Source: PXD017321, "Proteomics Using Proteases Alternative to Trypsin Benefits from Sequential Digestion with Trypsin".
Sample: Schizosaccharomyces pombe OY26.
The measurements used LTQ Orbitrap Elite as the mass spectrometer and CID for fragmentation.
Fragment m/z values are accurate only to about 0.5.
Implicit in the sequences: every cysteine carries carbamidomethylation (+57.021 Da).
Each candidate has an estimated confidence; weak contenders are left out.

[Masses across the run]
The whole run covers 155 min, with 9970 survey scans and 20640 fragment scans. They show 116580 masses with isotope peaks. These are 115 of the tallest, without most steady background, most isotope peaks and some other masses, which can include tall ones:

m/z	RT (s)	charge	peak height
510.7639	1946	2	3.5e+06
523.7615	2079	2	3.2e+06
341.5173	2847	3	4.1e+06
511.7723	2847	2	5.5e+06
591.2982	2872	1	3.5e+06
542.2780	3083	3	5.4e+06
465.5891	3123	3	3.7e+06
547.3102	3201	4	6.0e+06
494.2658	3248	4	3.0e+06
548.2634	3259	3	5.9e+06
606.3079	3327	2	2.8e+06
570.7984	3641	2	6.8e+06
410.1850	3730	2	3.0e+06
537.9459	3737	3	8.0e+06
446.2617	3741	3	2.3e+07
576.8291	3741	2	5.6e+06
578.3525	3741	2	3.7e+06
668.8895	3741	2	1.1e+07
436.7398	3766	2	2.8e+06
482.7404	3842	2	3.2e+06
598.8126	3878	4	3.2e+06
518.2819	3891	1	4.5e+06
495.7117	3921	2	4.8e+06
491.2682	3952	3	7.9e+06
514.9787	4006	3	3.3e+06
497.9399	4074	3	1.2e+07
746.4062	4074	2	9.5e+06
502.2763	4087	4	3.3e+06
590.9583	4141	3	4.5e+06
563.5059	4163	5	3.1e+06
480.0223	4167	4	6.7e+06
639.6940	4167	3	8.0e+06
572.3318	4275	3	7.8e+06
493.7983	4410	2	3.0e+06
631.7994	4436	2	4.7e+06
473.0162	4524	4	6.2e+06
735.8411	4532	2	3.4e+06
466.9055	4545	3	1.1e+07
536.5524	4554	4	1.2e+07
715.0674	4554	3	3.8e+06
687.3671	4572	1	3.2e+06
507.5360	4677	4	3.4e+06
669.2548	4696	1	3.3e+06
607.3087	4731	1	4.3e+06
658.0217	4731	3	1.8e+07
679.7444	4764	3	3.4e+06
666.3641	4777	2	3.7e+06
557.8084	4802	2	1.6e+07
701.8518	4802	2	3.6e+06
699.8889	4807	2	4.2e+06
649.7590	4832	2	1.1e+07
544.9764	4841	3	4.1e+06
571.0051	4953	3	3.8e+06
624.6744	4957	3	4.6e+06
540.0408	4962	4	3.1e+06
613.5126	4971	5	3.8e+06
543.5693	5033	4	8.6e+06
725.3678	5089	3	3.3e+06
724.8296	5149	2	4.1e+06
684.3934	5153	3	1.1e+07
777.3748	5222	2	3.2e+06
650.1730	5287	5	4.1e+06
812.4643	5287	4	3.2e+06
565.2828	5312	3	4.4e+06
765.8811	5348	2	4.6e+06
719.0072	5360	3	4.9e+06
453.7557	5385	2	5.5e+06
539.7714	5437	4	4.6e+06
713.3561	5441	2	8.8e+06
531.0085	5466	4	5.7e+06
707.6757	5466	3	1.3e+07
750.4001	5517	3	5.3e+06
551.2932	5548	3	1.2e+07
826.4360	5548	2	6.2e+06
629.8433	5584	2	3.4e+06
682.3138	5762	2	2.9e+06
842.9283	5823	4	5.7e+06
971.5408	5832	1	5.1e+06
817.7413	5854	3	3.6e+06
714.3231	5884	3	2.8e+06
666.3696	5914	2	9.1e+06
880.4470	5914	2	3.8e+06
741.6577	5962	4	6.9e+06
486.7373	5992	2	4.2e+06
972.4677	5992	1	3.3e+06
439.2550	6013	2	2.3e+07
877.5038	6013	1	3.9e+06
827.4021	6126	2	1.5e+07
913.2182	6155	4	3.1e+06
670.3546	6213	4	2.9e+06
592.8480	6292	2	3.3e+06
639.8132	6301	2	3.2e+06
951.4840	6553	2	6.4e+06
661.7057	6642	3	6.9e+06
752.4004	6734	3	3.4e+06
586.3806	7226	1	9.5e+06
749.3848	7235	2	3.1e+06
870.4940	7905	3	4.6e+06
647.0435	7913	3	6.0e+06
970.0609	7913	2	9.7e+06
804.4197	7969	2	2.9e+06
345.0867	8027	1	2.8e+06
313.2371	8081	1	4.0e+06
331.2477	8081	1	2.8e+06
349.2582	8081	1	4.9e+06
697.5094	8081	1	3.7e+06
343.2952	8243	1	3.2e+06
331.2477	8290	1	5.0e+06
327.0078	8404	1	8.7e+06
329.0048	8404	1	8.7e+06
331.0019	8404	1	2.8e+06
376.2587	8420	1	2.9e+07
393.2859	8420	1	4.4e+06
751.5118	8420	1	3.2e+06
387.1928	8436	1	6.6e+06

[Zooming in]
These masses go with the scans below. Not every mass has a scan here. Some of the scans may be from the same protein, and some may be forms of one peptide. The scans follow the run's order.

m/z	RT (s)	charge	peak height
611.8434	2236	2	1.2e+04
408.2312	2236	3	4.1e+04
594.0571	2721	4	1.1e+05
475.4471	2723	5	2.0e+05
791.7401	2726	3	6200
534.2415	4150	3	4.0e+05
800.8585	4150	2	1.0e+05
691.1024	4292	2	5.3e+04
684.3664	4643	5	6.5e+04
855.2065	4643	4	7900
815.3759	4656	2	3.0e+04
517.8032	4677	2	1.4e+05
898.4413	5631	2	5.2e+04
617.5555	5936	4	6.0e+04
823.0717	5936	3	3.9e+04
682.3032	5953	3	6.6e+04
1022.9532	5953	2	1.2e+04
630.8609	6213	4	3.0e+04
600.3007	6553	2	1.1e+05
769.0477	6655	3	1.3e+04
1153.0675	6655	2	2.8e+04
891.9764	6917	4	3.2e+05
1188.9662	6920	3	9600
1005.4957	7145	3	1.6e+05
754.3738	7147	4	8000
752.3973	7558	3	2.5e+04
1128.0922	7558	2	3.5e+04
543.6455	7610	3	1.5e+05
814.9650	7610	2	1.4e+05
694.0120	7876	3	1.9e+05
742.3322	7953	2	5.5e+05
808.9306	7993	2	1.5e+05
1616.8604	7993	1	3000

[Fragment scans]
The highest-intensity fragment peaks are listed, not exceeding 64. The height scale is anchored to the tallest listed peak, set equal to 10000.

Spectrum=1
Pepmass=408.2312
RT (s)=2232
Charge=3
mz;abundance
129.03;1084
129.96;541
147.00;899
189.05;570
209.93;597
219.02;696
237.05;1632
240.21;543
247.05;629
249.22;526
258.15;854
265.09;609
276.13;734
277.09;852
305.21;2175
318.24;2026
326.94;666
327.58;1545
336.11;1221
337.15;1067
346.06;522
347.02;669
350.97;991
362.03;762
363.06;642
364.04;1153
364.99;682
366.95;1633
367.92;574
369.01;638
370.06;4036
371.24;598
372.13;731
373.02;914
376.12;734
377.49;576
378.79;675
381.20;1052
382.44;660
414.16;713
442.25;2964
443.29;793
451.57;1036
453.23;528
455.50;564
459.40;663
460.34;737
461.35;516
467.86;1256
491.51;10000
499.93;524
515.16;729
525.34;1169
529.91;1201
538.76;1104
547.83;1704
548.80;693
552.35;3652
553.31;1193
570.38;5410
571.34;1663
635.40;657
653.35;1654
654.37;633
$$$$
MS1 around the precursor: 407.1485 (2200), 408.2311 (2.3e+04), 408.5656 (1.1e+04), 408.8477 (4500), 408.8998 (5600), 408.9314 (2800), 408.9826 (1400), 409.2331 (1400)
Match: DRVAKTYLEK
Match probability: 99%
Protein: Diphthine methyl ester synthase (dph5, O74898)
Annotated peaks:
| m/z | ion |
|---|---|
| 570.38 | b5 |
| 370.06 | y9+++ |
| 552.35 | y4 |
| 442.25 | b4 |
| 318.24 | y8+++ or y5-H2O++ |
| 571.34 | b5 isotope |
| 653.35 | y5 |
| 336.11 | b6++ |
| 529.91 | b9-H2O++ |
| 553.31 | y4 isotope |
| 538.76 | b9++ |
| 129.03 | y1-H2O |
| 147.00 | y1 |
| 258.15 | y2-H2O |
| 443.29 | b4 isotope |
| 276.13 | y2 |
| 654.37 | y5 isotope |

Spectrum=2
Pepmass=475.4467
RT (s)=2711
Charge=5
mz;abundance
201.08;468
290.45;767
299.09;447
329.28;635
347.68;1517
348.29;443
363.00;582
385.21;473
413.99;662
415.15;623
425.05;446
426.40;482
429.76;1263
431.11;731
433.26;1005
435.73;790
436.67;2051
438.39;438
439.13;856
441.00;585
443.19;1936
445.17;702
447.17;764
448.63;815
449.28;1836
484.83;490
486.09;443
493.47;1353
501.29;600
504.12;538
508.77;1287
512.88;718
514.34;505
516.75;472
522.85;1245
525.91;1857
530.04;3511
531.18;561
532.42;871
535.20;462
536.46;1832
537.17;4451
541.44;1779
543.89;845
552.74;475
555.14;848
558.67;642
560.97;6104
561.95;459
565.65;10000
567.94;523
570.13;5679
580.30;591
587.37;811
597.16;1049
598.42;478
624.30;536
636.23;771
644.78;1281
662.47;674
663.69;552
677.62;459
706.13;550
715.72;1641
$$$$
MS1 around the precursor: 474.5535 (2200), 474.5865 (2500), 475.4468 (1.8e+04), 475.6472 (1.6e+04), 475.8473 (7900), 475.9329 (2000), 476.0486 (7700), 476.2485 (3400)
Match: DLKQFRQVGSKTPGHPETHNP
Match probability: 99%
Protein: Probable transketolase (SPBC2G5.05, Q9URM2)
Annotated peaks:
| m/z | ion |
|---|---|
| 560.97 | b15+++ |
| 537.17 | b9++ |
| 715.72 | b19+++ or y19+++ |
| 347.68 | y6++ |
| 493.47 | y9++ |
| 644.78 | b11++ |
| 597.16 | y5 |
| 543.89 | y10++ |
| 201.08 | a2 |

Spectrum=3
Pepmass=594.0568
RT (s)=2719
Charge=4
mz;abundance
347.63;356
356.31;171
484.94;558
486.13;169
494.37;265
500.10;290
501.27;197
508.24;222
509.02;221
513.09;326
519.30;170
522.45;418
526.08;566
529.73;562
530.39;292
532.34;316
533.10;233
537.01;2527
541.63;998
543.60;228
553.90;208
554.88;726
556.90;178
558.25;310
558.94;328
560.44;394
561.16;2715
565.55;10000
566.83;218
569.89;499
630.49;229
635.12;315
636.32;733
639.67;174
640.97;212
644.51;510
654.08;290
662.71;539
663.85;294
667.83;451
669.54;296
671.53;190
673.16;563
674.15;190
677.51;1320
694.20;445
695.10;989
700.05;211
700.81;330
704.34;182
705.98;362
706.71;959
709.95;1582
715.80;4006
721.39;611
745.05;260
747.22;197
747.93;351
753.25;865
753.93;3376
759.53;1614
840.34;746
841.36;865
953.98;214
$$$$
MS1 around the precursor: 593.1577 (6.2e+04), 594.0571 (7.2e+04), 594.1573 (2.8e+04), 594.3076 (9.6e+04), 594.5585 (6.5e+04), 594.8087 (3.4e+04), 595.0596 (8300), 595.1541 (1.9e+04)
Match: DLKQFRQVGSKTPGHPETHNP
Match probability: 99%
Protein: Probable transketolase (SPBC2G5.05, Q9URM2)
Annotated peaks:
| m/z | ion |
|---|---|
| 715.80 | y19+++ or b19+++ |
| 537.01 | b9++ |
| 695.10 | b12++ |
| 694.20 | y6 |

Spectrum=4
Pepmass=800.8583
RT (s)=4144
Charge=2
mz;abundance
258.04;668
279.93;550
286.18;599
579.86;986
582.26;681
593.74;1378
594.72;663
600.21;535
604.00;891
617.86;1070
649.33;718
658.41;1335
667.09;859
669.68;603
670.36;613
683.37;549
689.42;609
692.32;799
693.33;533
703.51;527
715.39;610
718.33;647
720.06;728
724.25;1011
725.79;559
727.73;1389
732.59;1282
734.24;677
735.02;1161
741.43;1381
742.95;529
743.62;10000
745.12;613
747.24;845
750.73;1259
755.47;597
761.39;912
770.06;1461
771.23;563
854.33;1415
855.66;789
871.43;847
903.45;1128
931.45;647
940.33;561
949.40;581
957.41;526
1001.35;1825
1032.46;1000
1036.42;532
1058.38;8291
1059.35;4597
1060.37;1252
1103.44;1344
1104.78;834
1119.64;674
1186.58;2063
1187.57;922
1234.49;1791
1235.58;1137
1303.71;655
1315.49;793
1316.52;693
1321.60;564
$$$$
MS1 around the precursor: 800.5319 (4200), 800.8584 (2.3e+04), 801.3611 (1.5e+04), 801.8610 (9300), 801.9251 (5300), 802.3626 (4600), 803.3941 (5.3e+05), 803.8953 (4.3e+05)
Match: DGIEKGFREAMSCT
Match probability: 99%
Protein: Probable transketolase (SPBC2G5.05, Q9URM2)
Annotated peaks:
| m/z | ion |
|---|---|
| 743.62 | y13++ |
| 1058.38 | y9 |
| 1059.35 | y9 isotope |
| 1186.58 | y10 |
| 1001.35 | y8 |
| 1234.49 | b11 |
| 854.33 | y7 |
| 741.43 | b13++ |
| 593.74 | y10++ |
| 1103.44 | b10 |
| 658.41 | y11++ |
| 1235.58 | b11 isotope |
| 903.45 | b8 |
| 617.86 | b11++ |
| 1032.46 | b9 |
| 1187.57 | y10 isotope |
| 747.24 | b7 |
| 1315.49 | y11 |
| 1316.52 | y11 isotope |
| 582.26 | b6-H2O |
| 258.04 | a3 |
| 286.18 | b3 |
| 1321.60 | b12 |
| 279.93 | y2 |
| 600.21 | b6 |

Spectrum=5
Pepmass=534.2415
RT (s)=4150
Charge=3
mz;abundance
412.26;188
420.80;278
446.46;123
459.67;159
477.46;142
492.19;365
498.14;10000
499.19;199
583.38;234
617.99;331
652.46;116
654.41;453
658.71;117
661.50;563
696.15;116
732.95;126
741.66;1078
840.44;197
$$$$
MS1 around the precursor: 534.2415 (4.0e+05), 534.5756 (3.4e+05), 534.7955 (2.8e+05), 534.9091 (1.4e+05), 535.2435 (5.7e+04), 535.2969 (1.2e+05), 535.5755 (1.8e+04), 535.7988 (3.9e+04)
Match: DGIEKGFREAMSCT
Match probability: 90%
Protein: Probable transketolase (SPBC2G5.05, Q9URM2)
Annotated peaks:
| m/z | ion |
|---|---|
| 498.14 | y4 |
| 741.66 | b13++ |
| 661.50 | b12++ |
| 492.19 | y8-H2O++ |
| 617.99 | b11++ |
| 583.38 | b6-NH3 |
| 499.19 | y4 isotope |

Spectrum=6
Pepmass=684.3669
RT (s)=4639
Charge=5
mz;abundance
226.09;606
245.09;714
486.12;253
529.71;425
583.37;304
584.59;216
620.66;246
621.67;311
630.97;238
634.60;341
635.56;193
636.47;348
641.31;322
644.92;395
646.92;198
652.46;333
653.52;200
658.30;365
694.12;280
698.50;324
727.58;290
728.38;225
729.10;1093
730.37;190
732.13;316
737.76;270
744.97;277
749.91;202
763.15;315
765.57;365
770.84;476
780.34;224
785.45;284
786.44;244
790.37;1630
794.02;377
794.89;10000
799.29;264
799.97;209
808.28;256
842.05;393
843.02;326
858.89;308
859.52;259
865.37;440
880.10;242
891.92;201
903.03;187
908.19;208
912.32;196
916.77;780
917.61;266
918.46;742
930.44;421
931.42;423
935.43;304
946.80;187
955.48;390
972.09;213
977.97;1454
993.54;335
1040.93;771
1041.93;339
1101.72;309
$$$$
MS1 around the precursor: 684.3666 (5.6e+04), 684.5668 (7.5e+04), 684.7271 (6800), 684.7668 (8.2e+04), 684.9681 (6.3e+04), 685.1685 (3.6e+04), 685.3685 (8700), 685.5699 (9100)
Match: DKPTLINLKTTIGYGSELQGTHSVHGSPLKPE
Match probability: 99%
Protein: Probable transketolase (SPBC2G5.05, Q9URM2)
Annotated peaks:
| m/z | ion |
|---|---|
| 790.37 | b22+++ |
| 245.09 | y2 |
| 226.09 | b2-H2O |
| 930.44 | y18++ |
| 583.37 | y5 |

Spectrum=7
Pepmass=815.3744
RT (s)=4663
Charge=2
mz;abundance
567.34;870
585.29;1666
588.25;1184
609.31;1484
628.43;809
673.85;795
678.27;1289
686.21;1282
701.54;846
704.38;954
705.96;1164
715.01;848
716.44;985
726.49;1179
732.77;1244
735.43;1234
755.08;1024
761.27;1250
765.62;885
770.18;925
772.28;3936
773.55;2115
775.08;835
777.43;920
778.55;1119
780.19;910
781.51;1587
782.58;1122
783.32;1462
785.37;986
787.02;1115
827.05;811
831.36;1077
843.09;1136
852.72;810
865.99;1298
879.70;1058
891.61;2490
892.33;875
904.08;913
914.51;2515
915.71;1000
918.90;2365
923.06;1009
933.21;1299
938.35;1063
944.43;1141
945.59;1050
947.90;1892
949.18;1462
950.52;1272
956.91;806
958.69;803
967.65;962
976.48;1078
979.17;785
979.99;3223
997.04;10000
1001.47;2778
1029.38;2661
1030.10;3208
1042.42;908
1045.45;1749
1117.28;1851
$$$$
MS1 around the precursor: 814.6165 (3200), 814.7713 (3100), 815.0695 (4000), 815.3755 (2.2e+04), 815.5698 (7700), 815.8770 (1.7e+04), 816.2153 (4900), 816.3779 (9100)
Match: DNNKITIDGATSM(ox)SF
Match probability: 90%
Protein: Probable transketolase (SPBC2G5.05, Q9URM2)
Annotated peaks:
| m/z | ion |
|---|---|
| 914.51 | b8 |
| 1045.45 | y10 |
| 585.29 | b5 |
| 781.51 | b7-H2O |
| 686.21 | b6 |
| 588.25 | y5 |
| 944.43 | y9 |
| 831.36 | y8 |
| 716.44 | y7 |
| 1042.42 | b10 |
| 567.34 | b5-H2O |

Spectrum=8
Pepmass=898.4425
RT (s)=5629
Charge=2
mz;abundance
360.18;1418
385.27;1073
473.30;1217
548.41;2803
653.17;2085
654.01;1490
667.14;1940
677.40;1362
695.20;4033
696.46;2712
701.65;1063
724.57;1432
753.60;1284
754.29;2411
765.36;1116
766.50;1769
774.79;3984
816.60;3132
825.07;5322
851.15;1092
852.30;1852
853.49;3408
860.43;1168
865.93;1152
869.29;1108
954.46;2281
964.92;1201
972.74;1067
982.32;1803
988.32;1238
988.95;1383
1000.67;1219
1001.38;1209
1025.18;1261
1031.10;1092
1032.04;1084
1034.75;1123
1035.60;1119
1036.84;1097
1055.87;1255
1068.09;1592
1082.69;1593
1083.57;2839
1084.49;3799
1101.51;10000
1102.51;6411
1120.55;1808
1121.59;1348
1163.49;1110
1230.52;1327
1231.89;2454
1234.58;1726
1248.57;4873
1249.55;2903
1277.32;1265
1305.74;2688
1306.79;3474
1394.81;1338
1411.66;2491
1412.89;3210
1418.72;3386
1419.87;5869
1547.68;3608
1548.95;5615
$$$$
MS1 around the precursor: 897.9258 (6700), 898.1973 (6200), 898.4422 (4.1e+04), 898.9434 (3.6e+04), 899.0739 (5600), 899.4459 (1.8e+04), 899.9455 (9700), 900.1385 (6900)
Match: DGVIYFPKEANALETE
Match probability: 99%
Protein: 26S proteasome regulatory subunit rpn12 (rpn12, P50524)
Annotated peaks:
| m/z | ion |
|---|---|
| 1101.51 | y10 |
| 1102.51 | y10 isotope |
| 825.07 | b15++ |
| 1248.57 | y11 |
| 695.20 | b6 |
| 1084.49 | y10-NH3 |
| 1547.68 | b14 |
| 1418.72 | b13 |
| 1249.55 | y11 isotope |
| 1305.74 | b12 |
| 1411.66 | y12 |
| 1120.55 | b10 |
| 1234.58 | b11 |
| 360.18 | y3-H2O |
| 677.40 | b6-H2O |
| 1121.59 | b10 isotope |
| 473.30 | y4-H2O |
| 385.27 | b4 |

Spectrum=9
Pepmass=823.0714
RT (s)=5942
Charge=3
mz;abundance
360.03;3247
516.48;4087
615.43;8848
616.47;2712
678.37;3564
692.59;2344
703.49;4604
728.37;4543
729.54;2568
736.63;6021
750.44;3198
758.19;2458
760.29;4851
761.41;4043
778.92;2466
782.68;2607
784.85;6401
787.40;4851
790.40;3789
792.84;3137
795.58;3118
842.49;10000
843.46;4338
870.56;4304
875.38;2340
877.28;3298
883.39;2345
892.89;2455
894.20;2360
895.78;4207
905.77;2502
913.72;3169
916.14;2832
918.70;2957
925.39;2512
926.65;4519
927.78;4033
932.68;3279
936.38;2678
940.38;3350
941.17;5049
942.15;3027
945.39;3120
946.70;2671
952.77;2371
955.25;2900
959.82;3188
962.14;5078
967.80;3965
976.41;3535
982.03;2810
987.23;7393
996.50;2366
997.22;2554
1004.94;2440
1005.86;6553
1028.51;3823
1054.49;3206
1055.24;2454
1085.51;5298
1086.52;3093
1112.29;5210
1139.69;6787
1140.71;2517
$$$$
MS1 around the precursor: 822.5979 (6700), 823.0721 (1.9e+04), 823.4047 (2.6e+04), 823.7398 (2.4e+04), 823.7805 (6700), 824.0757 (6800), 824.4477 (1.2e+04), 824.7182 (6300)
Match: DEDVEKRFEAYGWNIVRVANG
Match probability: 99%
Protein: Probable transketolase (SPBC2G5.05, Q9URM2)
Annotated peaks:
| m/z | ion |
|---|---|
| 842.49 | y8 |
| 615.43 | y6 |
| 1139.69 | b19++ |
| 736.63 | b18+++ |
| 1085.51 | y10 |
| 1112.29 | y19++ |
| 760.29 | b19+++ |
| 703.49 | y18+++ or b17+++ |
| 728.37 | y7 |
| 843.46 | y8 isotope |
| 870.56 | b14++ |
| 516.48 | y5 |
| 1028.51 | y9 |
| 976.41 | b16++ |
| 940.38 | y16++ |
| 360.03 | y4 or b3 |
| 1054.49 | y18++ or b17++ |
| 1086.52 | y10 isotope |
| 616.47 | y6 isotope |
| 729.54 | y7 isotope |
| 1004.94 | y17++ |

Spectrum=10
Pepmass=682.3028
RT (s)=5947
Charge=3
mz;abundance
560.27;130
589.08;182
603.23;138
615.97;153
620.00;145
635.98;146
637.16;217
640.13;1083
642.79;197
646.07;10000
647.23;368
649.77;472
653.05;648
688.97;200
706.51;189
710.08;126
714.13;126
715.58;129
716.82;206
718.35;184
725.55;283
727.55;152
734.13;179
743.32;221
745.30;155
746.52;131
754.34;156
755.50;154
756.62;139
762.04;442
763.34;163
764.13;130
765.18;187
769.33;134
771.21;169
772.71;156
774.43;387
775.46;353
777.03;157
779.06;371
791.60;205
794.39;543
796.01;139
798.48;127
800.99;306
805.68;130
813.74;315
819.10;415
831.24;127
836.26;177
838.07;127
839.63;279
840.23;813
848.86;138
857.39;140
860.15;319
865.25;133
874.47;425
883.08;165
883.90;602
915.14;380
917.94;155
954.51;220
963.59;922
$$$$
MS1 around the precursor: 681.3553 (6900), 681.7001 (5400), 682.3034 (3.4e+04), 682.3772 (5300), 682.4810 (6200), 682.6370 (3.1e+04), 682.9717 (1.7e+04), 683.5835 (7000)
Relative to scan 4, this peptide measures about 444.18 Da heavier. Shared peaks include scan 4's y13++. Shifted by that mass, divided by the ion's charge: that scan's b11++ to 840.23 (b15++ here), b13++ to 963.59 (b17++ here).
Match: DTDLDGIEKGFREAMSCT
Match probability: 90%
Protein: Probable transketolase (SPBC2G5.05, Q9URM2)
Annotated peaks:
| m/z | ion |
|---|---|
| 963.59 | b17++ |
| 840.23 | b15++ |
| 774.43 | b14++ |
| 915.14 | y16++ |
| 800.99 | y14++ |
| 743.32 | y13++ |

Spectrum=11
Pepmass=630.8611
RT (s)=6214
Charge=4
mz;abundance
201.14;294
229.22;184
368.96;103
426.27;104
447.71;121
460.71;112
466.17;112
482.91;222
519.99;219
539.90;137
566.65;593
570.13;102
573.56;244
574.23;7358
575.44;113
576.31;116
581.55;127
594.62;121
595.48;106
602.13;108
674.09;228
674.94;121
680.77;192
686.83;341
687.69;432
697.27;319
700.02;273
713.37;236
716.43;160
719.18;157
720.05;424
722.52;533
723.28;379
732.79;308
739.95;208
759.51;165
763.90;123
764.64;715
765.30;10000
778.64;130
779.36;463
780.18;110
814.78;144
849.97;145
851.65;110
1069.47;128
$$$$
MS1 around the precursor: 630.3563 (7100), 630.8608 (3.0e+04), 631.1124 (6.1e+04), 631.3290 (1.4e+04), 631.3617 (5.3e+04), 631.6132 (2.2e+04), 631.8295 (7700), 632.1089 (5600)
Match: DLPVRIQAALALQPLMRHLEVH
Match probability: 90%
Protein: Probable importin c550.11 (SPCC550.11, O59809)
Annotated peaks:
| m/z | ion |
|---|---|
| 722.52 | y12++ |
| 201.14 | a2 |
| 482.91 | b9++ |

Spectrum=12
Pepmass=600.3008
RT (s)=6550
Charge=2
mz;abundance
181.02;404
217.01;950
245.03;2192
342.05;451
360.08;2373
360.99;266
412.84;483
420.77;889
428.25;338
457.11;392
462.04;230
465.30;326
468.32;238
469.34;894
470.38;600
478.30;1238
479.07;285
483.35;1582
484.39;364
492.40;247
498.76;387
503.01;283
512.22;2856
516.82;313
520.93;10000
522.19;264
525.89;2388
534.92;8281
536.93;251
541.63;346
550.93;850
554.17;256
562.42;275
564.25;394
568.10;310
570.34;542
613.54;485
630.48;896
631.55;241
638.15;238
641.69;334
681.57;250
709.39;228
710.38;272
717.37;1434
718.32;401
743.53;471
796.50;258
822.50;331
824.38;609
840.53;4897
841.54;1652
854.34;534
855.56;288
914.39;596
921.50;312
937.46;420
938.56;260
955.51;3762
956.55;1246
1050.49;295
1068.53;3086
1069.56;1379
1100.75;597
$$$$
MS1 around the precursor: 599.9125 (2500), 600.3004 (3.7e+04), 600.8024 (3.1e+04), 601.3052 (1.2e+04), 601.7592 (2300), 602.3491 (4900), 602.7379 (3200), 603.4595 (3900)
Match: DEDPLFHTLL
Match probability: 99%
Protein: Probable importin c550.11 (SPCC550.11, O59809)
Annotated peaks:
| m/z | ion |
|---|---|
| 534.92 | b9++ |
| 840.53 | y7 |
| 955.51 | y8 |
| 1068.53 | b9 |
| 525.89 | b9-H2O++ |
| 360.08 | b3 |
| 245.03 | b2 |
| 841.54 | y7 isotope |
| 483.35 | y4 |
| 717.37 | b6 |
| 1069.56 | b9 isotope |
| 956.55 | y8 isotope |
| 478.30 | y8++ or b8++ |
| 217.01 | a2 |
| 630.48 | y5 |
| 469.34 | y8-H2O++ or b8-H2O++ |
| 420.77 | y7++ |
| 570.34 | b5 |
| 854.34 | b7 |
| 743.53 | y6 |
| 342.05 | b3-H2O |
| 718.32 | b6 isotope |
| 457.11 | b4 |
| 484.39 | y4 isotope |
| 822.50 | y7-H2O |
| 465.30 | y4-H2O |
| 1050.49 | b9-H2O |
| 360.99 | b3 isotope |
| 631.55 | y5 isotope |

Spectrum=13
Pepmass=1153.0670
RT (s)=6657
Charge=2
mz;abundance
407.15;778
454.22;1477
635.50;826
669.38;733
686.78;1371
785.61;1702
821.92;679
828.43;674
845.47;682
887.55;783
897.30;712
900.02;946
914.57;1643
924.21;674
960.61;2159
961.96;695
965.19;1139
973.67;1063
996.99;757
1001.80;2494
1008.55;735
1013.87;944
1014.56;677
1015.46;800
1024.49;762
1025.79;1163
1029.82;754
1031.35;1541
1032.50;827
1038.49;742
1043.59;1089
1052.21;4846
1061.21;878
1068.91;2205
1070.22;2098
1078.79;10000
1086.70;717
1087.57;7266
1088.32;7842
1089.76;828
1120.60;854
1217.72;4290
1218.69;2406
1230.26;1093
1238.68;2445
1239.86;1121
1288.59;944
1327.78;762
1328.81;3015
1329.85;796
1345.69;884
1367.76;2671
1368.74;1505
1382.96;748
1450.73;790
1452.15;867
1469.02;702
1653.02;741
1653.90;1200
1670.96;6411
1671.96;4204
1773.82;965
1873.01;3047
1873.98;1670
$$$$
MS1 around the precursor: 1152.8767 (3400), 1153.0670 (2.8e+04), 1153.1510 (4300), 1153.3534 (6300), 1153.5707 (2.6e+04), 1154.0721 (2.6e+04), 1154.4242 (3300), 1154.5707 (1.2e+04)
Match: DIDYQPEVQPKLSEMVETAL
Match probability: 99%
Protein: Alkaline phosphatase (SPBC14F5.13c, O60109)
Annotated peaks:
| m/z | ion |
|---|---|
| 1078.79 | b19-H2O++ |
| 1087.57 | b19++ |
| 1670.96 | y15 |
| 1052.21 | b18++ |
| 1217.72 | y11 |
| 1671.96 | y15 isotope |
| 1873.01 | b16 |
| 1001.80 | b17++ |
| 1218.69 | y11 isotope |
| 960.61 | b8 |
| 1873.98 | b16 isotope |
| 1653.90 | y15-NH3 |
| 1773.82 | b15 |
| 900.02 | y16++ |
| 1345.69 | y12 |
| 1120.60 | y10 |
| 635.50 | b5 |
| 887.55 | b15++ |
| 1327.78 | y12-H2O |
| 1653.02 | y15-H2O |
| 1086.70 | y19-H2O++ |
| 821.92 | b14++ |

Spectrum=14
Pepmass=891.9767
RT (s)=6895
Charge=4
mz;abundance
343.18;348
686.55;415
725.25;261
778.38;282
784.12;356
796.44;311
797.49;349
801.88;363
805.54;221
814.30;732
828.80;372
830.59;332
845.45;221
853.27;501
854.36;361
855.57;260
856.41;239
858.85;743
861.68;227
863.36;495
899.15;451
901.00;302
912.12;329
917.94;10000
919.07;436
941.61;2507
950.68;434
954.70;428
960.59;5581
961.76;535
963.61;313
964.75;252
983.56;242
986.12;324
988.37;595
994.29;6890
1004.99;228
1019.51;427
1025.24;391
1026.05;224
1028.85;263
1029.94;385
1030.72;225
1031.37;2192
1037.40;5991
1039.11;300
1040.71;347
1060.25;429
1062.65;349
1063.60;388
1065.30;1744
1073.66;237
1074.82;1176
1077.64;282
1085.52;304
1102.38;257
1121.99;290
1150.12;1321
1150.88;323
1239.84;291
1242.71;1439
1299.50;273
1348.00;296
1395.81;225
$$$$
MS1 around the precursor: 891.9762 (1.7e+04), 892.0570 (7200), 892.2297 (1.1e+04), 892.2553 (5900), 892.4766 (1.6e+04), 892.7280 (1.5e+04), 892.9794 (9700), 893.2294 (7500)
Match: DLNIETGAGPLGQGIASAVGLAIGKAHSAAVYNKPGF
Match probability: 99%
Protein: Probable transketolase (SPBC2G5.05, Q9URM2)
Annotated peaks:
| m/z | ion |
|---|---|
| 917.94 | y29+++ |
| 994.29 | y32+++ |
| 1037.40 | y33+++ |
| 960.59 | y31+++ |
| 941.61 | y19-H2O++ or y30+++ |
| 1031.37 | y33-H2O+++ |
| 1065.30 | y22++ |
| 1242.71 | y26++ |
| 1150.12 | y24++ |
| 1074.82 | y34+++ |
| 814.30 | b8 |
| 1060.25 | b23++ |
| 1063.60 | b11-H2O |
| 343.18 | b3 |
| 986.12 | y20++ |
| 796.44 | b8-H2O |
| 901.00 | y18++ |

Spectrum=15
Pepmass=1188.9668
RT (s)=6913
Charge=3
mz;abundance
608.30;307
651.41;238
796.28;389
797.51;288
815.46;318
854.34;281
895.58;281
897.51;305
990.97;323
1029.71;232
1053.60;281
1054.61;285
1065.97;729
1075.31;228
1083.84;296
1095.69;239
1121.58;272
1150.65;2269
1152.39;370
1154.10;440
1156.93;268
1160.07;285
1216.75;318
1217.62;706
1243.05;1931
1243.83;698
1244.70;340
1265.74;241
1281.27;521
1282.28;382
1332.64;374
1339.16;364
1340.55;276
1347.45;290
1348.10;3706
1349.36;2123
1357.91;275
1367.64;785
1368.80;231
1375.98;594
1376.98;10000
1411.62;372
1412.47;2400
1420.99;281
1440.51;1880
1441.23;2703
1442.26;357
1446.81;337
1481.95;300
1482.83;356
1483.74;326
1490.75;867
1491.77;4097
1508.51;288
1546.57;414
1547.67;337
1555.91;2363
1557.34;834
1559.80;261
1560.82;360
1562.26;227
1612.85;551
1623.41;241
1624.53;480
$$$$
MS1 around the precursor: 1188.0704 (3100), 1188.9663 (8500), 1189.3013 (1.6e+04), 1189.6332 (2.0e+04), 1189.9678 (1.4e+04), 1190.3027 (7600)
Match: DLNIETGAGPLGQGIASAVGLAIGKAHSAAVYNKPGF
Match probability: 90%
Protein: Probable transketolase (SPBC2G5.05, Q9URM2)
Annotated peaks:
| m/z | ion |
|---|---|
| 1348.10 | y28++ |
| 1243.05 | y26++ |
| 1440.51 | y31++ |
| 1490.75 | y32++ or b16-NH3 |
| 1612.85 | y16-H2O |
| 1446.81 | y14 |
| 854.34 | b9-NH3 |
| 895.58 | y8 |
| 1420.99 | b31++ |
| 1559.80 | y15 |
| 1623.41 | b34++ |
| 1029.71 | y21++ |

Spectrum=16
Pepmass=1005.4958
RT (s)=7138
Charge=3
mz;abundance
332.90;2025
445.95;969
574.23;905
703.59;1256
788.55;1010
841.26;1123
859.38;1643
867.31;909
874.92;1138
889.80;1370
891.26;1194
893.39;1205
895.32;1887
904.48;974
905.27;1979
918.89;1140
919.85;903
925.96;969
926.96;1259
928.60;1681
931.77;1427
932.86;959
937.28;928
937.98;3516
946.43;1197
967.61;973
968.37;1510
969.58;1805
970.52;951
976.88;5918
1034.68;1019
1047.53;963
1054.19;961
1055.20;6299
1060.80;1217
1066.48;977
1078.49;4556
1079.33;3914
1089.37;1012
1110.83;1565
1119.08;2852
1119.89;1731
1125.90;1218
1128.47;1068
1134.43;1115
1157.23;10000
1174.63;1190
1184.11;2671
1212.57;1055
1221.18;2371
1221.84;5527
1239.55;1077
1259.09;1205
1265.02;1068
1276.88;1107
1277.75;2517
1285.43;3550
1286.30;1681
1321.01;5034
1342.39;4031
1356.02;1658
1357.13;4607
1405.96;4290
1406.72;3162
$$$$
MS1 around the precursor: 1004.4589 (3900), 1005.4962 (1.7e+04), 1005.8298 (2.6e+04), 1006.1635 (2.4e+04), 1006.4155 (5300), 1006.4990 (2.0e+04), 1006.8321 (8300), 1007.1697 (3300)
Match: DGCLQEGVSSEACSLAGHLKLSNLIAVW
Match probability: 90%
Protein: Probable transketolase (SPBC2G5.05, Q9URM2)
Annotated peaks:
| m/z | ion |
|---|---|
| 1321.01 | b25++ |
| 1078.49 | y20++ |
| 1405.96 | b27++ |
| 1285.43 | y24++ |
| 1221.18 | y23++ |
| 332.90 | b3 |
| 1356.02 | b26++ |
| 859.38 | b8 |
| 926.96 | y17++ |
| 946.43 | b9 |
| 841.26 | b8-H2O |
| 1134.43 | a11 |
| 1128.47 | y21++ |
| 788.55 | b15-H2O++ |
| 574.23 | b5 |

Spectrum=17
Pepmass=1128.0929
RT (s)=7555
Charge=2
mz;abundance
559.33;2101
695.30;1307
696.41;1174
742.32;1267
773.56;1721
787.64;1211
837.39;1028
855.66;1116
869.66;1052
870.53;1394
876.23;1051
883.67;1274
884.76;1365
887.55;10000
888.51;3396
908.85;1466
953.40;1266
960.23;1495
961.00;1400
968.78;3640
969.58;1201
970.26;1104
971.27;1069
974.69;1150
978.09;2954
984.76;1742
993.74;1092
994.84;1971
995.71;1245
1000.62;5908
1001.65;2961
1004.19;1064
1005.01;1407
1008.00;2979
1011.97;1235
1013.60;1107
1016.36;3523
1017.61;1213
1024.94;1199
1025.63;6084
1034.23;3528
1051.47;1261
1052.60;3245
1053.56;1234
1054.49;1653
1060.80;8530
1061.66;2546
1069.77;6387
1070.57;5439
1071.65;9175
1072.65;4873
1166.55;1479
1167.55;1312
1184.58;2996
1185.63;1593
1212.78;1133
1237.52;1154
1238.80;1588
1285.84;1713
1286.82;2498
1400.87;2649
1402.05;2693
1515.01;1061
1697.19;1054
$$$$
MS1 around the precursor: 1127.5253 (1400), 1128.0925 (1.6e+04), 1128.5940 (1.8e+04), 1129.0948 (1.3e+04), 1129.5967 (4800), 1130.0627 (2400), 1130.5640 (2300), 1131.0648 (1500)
Match: TSSSYTDIDTLAINTIRTLAV
Match probability: 99%
Protein: Probable transketolase (SPBC2G5.05, Q9URM2)
Annotated peaks:
| m/z | ion |
|---|---|
| 887.55 | y8 |
| 1071.65 | y10 |
| 1069.77 | b20++ |
| 1000.62 | y9 |
| 1072.65 | y10 isotope |
| 1034.23 | y19++ or b19++ |
| 888.51 | y8 isotope |
| 1184.58 | b11 |
| 1001.65 | y9 isotope |
| 1402.05 | y13 isotope |
| 1400.87 | y13 |
| 559.33 | y5 |
| 773.56 | y7 |
| 1285.84 | y12 |
| 1185.63 | b11 isotope |
| 1166.55 | b11-H2O |
| 870.53 | y8-NH3 |
| 1167.55 | b11-H2O isotope |
| 742.32 | b7 |
| 1237.52 | b12-H2O |
| 837.39 | b8-H2O |

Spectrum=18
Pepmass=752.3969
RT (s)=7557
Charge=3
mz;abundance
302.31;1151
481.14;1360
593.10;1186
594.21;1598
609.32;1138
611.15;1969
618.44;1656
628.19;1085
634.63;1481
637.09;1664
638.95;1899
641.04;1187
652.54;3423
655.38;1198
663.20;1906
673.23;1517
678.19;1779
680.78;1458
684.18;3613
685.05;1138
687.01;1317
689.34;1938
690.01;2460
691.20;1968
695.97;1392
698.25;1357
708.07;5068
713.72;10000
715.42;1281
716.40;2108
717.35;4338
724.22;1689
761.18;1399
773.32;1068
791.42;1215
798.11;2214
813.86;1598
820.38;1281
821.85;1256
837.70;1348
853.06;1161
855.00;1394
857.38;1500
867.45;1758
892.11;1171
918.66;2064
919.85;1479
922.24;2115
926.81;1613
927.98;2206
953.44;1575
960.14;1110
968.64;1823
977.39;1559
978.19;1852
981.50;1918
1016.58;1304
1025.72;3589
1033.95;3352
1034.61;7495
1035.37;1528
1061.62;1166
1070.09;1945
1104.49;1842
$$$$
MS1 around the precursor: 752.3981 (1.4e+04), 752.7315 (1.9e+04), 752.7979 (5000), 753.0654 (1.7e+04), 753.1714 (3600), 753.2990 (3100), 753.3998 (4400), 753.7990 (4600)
Match: TSSSYTDIDTLAINTIRTLAV
Match probability: 55%
Protein: Probable transketolase (SPBC2G5.05, Q9URM2), if the peptide is right
Annotated peaks:
| m/z | ion |
|---|---|
| 1033.95 | b19++ or y19++ |
| 724.22 | b7-H2O |
| 655.38 | y6-NH3 |
| 593.10 | y11++ or b11++ |
| 302.31 | y3 |
| 609.32 | b6-H2O |
| 628.19 | b12++ |
| 773.32 | y7 |

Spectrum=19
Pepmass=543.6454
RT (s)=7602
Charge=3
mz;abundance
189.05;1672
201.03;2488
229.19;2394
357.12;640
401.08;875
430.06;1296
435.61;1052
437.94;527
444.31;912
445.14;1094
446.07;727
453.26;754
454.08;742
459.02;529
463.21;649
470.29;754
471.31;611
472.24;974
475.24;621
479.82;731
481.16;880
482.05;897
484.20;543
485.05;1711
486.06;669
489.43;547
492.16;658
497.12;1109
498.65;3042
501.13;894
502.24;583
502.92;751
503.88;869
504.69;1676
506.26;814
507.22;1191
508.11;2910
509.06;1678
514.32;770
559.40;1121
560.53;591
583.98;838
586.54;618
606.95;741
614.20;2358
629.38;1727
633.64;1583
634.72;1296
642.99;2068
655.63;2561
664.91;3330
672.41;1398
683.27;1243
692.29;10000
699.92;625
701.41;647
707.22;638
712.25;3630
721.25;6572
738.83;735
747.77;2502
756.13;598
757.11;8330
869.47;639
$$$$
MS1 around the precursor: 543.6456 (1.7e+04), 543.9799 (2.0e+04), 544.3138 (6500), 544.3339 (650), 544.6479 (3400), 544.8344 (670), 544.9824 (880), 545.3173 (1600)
Match: DIDTLAINTIRTLAV
Match probability: 99%
Protein: Probable transketolase (SPBC2G5.05, Q9URM2)
Annotated peaks:
| m/z | ion |
|---|---|
| 721.25 | b13++ |
| 229.19 | b2 |
| 614.20 | b11++ |
| 629.38 | b6 |
| 189.05 | y2 |
| 672.41 | y6 |
| 559.40 | y5 |
| 445.14 | b4 |
| 444.31 | y8++ |
| 501.13 | y9++ |
| 470.29 | b9-H2O++ |

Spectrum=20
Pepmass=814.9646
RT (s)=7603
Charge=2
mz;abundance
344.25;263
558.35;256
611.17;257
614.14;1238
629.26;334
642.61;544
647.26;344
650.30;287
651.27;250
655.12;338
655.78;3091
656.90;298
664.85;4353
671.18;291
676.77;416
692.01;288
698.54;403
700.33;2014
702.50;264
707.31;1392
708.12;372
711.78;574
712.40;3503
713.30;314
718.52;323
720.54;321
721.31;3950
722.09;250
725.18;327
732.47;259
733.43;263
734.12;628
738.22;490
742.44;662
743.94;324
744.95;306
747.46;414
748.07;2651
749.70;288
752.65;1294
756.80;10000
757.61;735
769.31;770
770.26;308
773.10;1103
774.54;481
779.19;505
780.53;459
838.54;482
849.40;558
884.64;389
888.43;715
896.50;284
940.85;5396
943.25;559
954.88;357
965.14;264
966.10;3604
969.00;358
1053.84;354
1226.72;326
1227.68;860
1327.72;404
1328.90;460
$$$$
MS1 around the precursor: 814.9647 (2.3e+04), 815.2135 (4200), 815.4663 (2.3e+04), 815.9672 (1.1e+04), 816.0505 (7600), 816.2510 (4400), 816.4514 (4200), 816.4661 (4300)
The same neutral mass as scan 19, at another charge and at about the same time. Shared peaks include that scan's b6, b11++ and b13++.
Match: DIDTLAINTIRTLAV
Match probability: 98%
Protein: Probable transketolase (SPBC2G5.05, Q9URM2)
Annotated peaks:
| m/z | ion |
|---|---|
| 664.85 | b12++ |
| 721.31 | b13++ |
| 614.14 | b11++ |
| 742.44 | b7 |
| 838.54 | b8-H2O |
| 1327.72 | b12 |
| 629.26 | b6 |
| 1226.72 | b11 |
| 344.25 | b3 |
| 611.17 | b6-H2O |
| 558.35 | b5 |

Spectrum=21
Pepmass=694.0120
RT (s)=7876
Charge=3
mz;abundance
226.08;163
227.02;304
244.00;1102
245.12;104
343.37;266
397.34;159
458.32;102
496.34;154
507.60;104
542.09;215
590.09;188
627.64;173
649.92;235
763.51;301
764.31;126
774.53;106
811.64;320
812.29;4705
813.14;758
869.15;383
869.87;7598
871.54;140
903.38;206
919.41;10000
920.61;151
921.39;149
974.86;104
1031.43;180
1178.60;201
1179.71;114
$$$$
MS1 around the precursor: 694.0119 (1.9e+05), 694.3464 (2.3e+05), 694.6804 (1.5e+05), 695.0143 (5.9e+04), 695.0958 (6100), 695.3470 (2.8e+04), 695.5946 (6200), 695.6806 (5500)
Match: DQVDPFSLFQEFMVHLK
Match probability: 99%
Protein: Probable importin c550.11 (SPCC550.11, O59809)
Annotated peaks:
| m/z | ion |
|---|---|
| 919.41 | y15++ |
| 869.87 | y14++ |
| 812.29 | y13++ |
| 244.00 | b2 |
| 227.02 | b2-NH3 |
| 763.51 | y12++ |
| 343.37 | b3 |
| 903.38 | y7 |
| 1178.60 | y9 |
| 1179.71 | y9 isotope |

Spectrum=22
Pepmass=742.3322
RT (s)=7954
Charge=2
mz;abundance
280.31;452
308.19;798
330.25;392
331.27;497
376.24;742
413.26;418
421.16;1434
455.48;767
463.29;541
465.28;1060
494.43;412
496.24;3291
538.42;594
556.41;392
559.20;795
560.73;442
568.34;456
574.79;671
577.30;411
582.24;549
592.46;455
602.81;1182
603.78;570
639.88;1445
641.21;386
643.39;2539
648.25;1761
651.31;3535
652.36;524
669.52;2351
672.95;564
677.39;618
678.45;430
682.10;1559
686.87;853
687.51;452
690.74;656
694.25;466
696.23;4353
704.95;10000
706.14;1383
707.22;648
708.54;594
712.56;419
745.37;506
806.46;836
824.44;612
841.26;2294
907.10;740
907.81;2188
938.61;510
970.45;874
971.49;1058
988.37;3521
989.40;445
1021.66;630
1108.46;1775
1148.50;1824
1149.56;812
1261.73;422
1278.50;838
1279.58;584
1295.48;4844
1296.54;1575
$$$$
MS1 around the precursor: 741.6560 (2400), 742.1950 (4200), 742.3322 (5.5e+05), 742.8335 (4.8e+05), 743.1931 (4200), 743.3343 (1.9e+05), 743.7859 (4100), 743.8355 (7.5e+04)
Match: DLFSNYTFCFLG
Match probability: 98%
Protein: Probable transketolase (SPBC2G5.05, Q9URM2)
Annotated peaks:
| m/z | ion |
|---|---|
| 1295.48 | b10 |
| 988.37 | b8 |
| 496.24 | y4 |
| 643.39 | y5 |
| 841.26 | b7 |
| 1148.50 | b9 |
| 1108.46 | y9 |
| 1296.54 | b10 isotope |
| 971.49 | b8-NH3 |
| 970.45 | b8-H2O |
| 1278.50 | b10-NH3 |
| 1149.56 | b9 isotope |
| 559.20 | b5-H2O |
| 376.24 | b3 |
| 824.44 | b7-NH3 |
| 1279.58 | b10-NH3 isotope |
| 463.29 | b4 |
| 989.40 | b8 isotope |
| 577.30 | b5 |

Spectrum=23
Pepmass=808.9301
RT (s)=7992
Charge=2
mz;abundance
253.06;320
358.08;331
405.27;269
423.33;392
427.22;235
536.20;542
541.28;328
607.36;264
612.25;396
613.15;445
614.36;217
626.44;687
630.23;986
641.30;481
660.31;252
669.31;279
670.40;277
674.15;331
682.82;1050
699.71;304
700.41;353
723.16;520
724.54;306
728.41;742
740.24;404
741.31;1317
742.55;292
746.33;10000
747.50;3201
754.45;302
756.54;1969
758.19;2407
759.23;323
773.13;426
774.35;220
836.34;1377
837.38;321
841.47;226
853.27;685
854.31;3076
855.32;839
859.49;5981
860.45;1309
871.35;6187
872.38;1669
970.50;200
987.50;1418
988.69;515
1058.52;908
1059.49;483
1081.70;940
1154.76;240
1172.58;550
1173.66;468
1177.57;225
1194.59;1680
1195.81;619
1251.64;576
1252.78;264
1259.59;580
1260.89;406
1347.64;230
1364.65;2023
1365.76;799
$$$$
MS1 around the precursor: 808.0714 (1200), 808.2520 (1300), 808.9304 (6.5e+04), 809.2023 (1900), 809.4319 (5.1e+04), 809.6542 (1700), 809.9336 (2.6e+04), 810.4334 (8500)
Match: DELSNAQLPLLGLFS
Match probability: 99%
Protein: Alkaline phosphatase (SPBC14F5.13c, O60109)
Annotated peaks:
| m/z | ion |
|---|---|
| 746.33 | y7 |
| 871.35 | b8 |
| 859.49 | y8 |
| 747.50 | y7 isotope |
| 854.31 | b8-NH3 |
| 758.19 | b7 |
| 1364.65 | b13 |
| 1194.59 | b11 |
| 872.38 | b8 isotope |
| 987.50 | y9 |
| 741.31 | b7-NH3 |
| 860.45 | y8 isotope |
| 630.23 | b6 |
| 1058.52 | y10 |
| 855.32 | b8-NH3 isotope |
| 1365.76 | b13 isotope |
| 728.41 | y7-H2O |
| 853.27 | b8-H2O |
| 1259.59 | y12 |
| 1251.64 | b12 |
| 1172.58 | y11 |
| 536.20 | y5 |
| 988.69 | y9 isotope |
| 1059.49 | y10 isotope |
| 1173.66 | y11 isotope |
| 613.15 | b6-NH3 |
| 740.24 | b7-H2O |
| 612.25 | b6-H2O |
| 358.08 | b3 |
| 759.23 | b7 isotope |
| 253.06 | y2 |
| 1252.78 | b12 isotope |
| 427.22 | b4-H2O |
| 1347.64 | b13-NH3 |
| 841.47 | y8-H2O |
| 1177.57 | b11-NH3 |
| 970.50 | y9-NH3 |

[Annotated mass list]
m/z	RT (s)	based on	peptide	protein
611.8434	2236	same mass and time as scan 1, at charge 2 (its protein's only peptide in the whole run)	DRVAKTYLEK	dph5 (rests on one peptide)
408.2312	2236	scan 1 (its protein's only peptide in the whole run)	DRVAKTYLEK	dph5 (rests on one peptide)
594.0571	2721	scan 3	DLKQFRQVGSKTPGHPETHNP	SPBC2G5.05
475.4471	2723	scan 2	DLKQFRQVGSKTPGHPETHNP	SPBC2G5.05
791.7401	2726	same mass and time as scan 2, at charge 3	DLKQFRQVGSKTPGHPETHNP	SPBC2G5.05
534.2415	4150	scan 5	DGIEKGFREAMSCT	SPBC2G5.05
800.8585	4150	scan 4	DGIEKGFREAMSCT	SPBC2G5.05
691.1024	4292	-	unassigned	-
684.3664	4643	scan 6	DKPTLINLKTTIGYGSELQGTHSVHGSPLKPE	SPBC2G5.05
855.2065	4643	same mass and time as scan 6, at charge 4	DKPTLINLKTTIGYGSELQGTHSVHGSPLKPE	SPBC2G5.05
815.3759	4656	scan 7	DNNKITIDGATSM(ox)SF	SPBC2G5.05
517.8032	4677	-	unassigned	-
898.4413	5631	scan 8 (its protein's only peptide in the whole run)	DGVIYFPKEANALETE	rpn12 (rests on one peptide)
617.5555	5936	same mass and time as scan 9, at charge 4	DEDVEKRFEAYGWNIVRVANG	SPBC2G5.05
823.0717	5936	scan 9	DEDVEKRFEAYGWNIVRVANG	SPBC2G5.05
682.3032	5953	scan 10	DTDLDGIEKGFREAMSCT	SPBC2G5.05
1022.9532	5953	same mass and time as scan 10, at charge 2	DTDLDGIEKGFREAMSCT	SPBC2G5.05
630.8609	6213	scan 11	DLPVRIQAALALQPLMRHLEVH	SPCC550.11
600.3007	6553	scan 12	DEDPLFHTLL	SPCC550.11
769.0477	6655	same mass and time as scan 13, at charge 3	DIDYQPEVQPKLSEMVETAL	SPBC14F5.13c
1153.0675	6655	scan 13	DIDYQPEVQPKLSEMVETAL	SPBC14F5.13c
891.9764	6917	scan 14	DLNIETGAGPLGQGIASAVGLAIGKAHSAAVYNKPGF	SPBC2G5.05
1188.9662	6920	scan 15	DLNIETGAGPLGQGIASAVGLAIGKAHSAAVYNKPGF	SPBC2G5.05
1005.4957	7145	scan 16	DGCLQEGVSSEACSLAGHLKLSNLIAVW	SPBC2G5.05
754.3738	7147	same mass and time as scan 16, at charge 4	DGCLQEGVSSEACSLAGHLKLSNLIAVW	SPBC2G5.05
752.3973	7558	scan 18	TSSSYTDIDTLAINTIRTLAV (uncertain)	SPBC2G5.05, if the peptide is right
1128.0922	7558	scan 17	TSSSYTDIDTLAINTIRTLAV	SPBC2G5.05
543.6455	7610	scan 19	DIDTLAINTIRTLAV	SPBC2G5.05
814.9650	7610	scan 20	DIDTLAINTIRTLAV	SPBC2G5.05
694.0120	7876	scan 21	DQVDPFSLFQEFMVHLK	SPCC550.11
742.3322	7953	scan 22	DLFSNYTFCFLG	SPBC2G5.05
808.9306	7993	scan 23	DELSNAQLPLLGLFS	SPBC14F5.13c
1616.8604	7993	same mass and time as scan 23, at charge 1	DELSNAQLPLLGLFS	SPBC14F5.13c

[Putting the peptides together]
- Scans 2, 3, 4, 5, 6, 7, 9, 10, 14, 15, 16, 17, 19, 20 and 22: 11 peptides of Probable transketolase (SPBC2G5.05, Q9URM2). These scans cover residues 2-22 and 92-275 of its 685 residues. Scan 18 may belong here too.
- Scans 11, 12 and 21: 3 peptides of Probable importin c550.11 (SPCC550.11, O59809). These scans cover residues 518-539 and 963-989 of its 1029 residues.
- Scans 13 and 23: 2 peptides of Alkaline phosphatase (SPBC14F5.13c, O60109). These scans cover residues 246-260 and 267-286 of its 532 residues.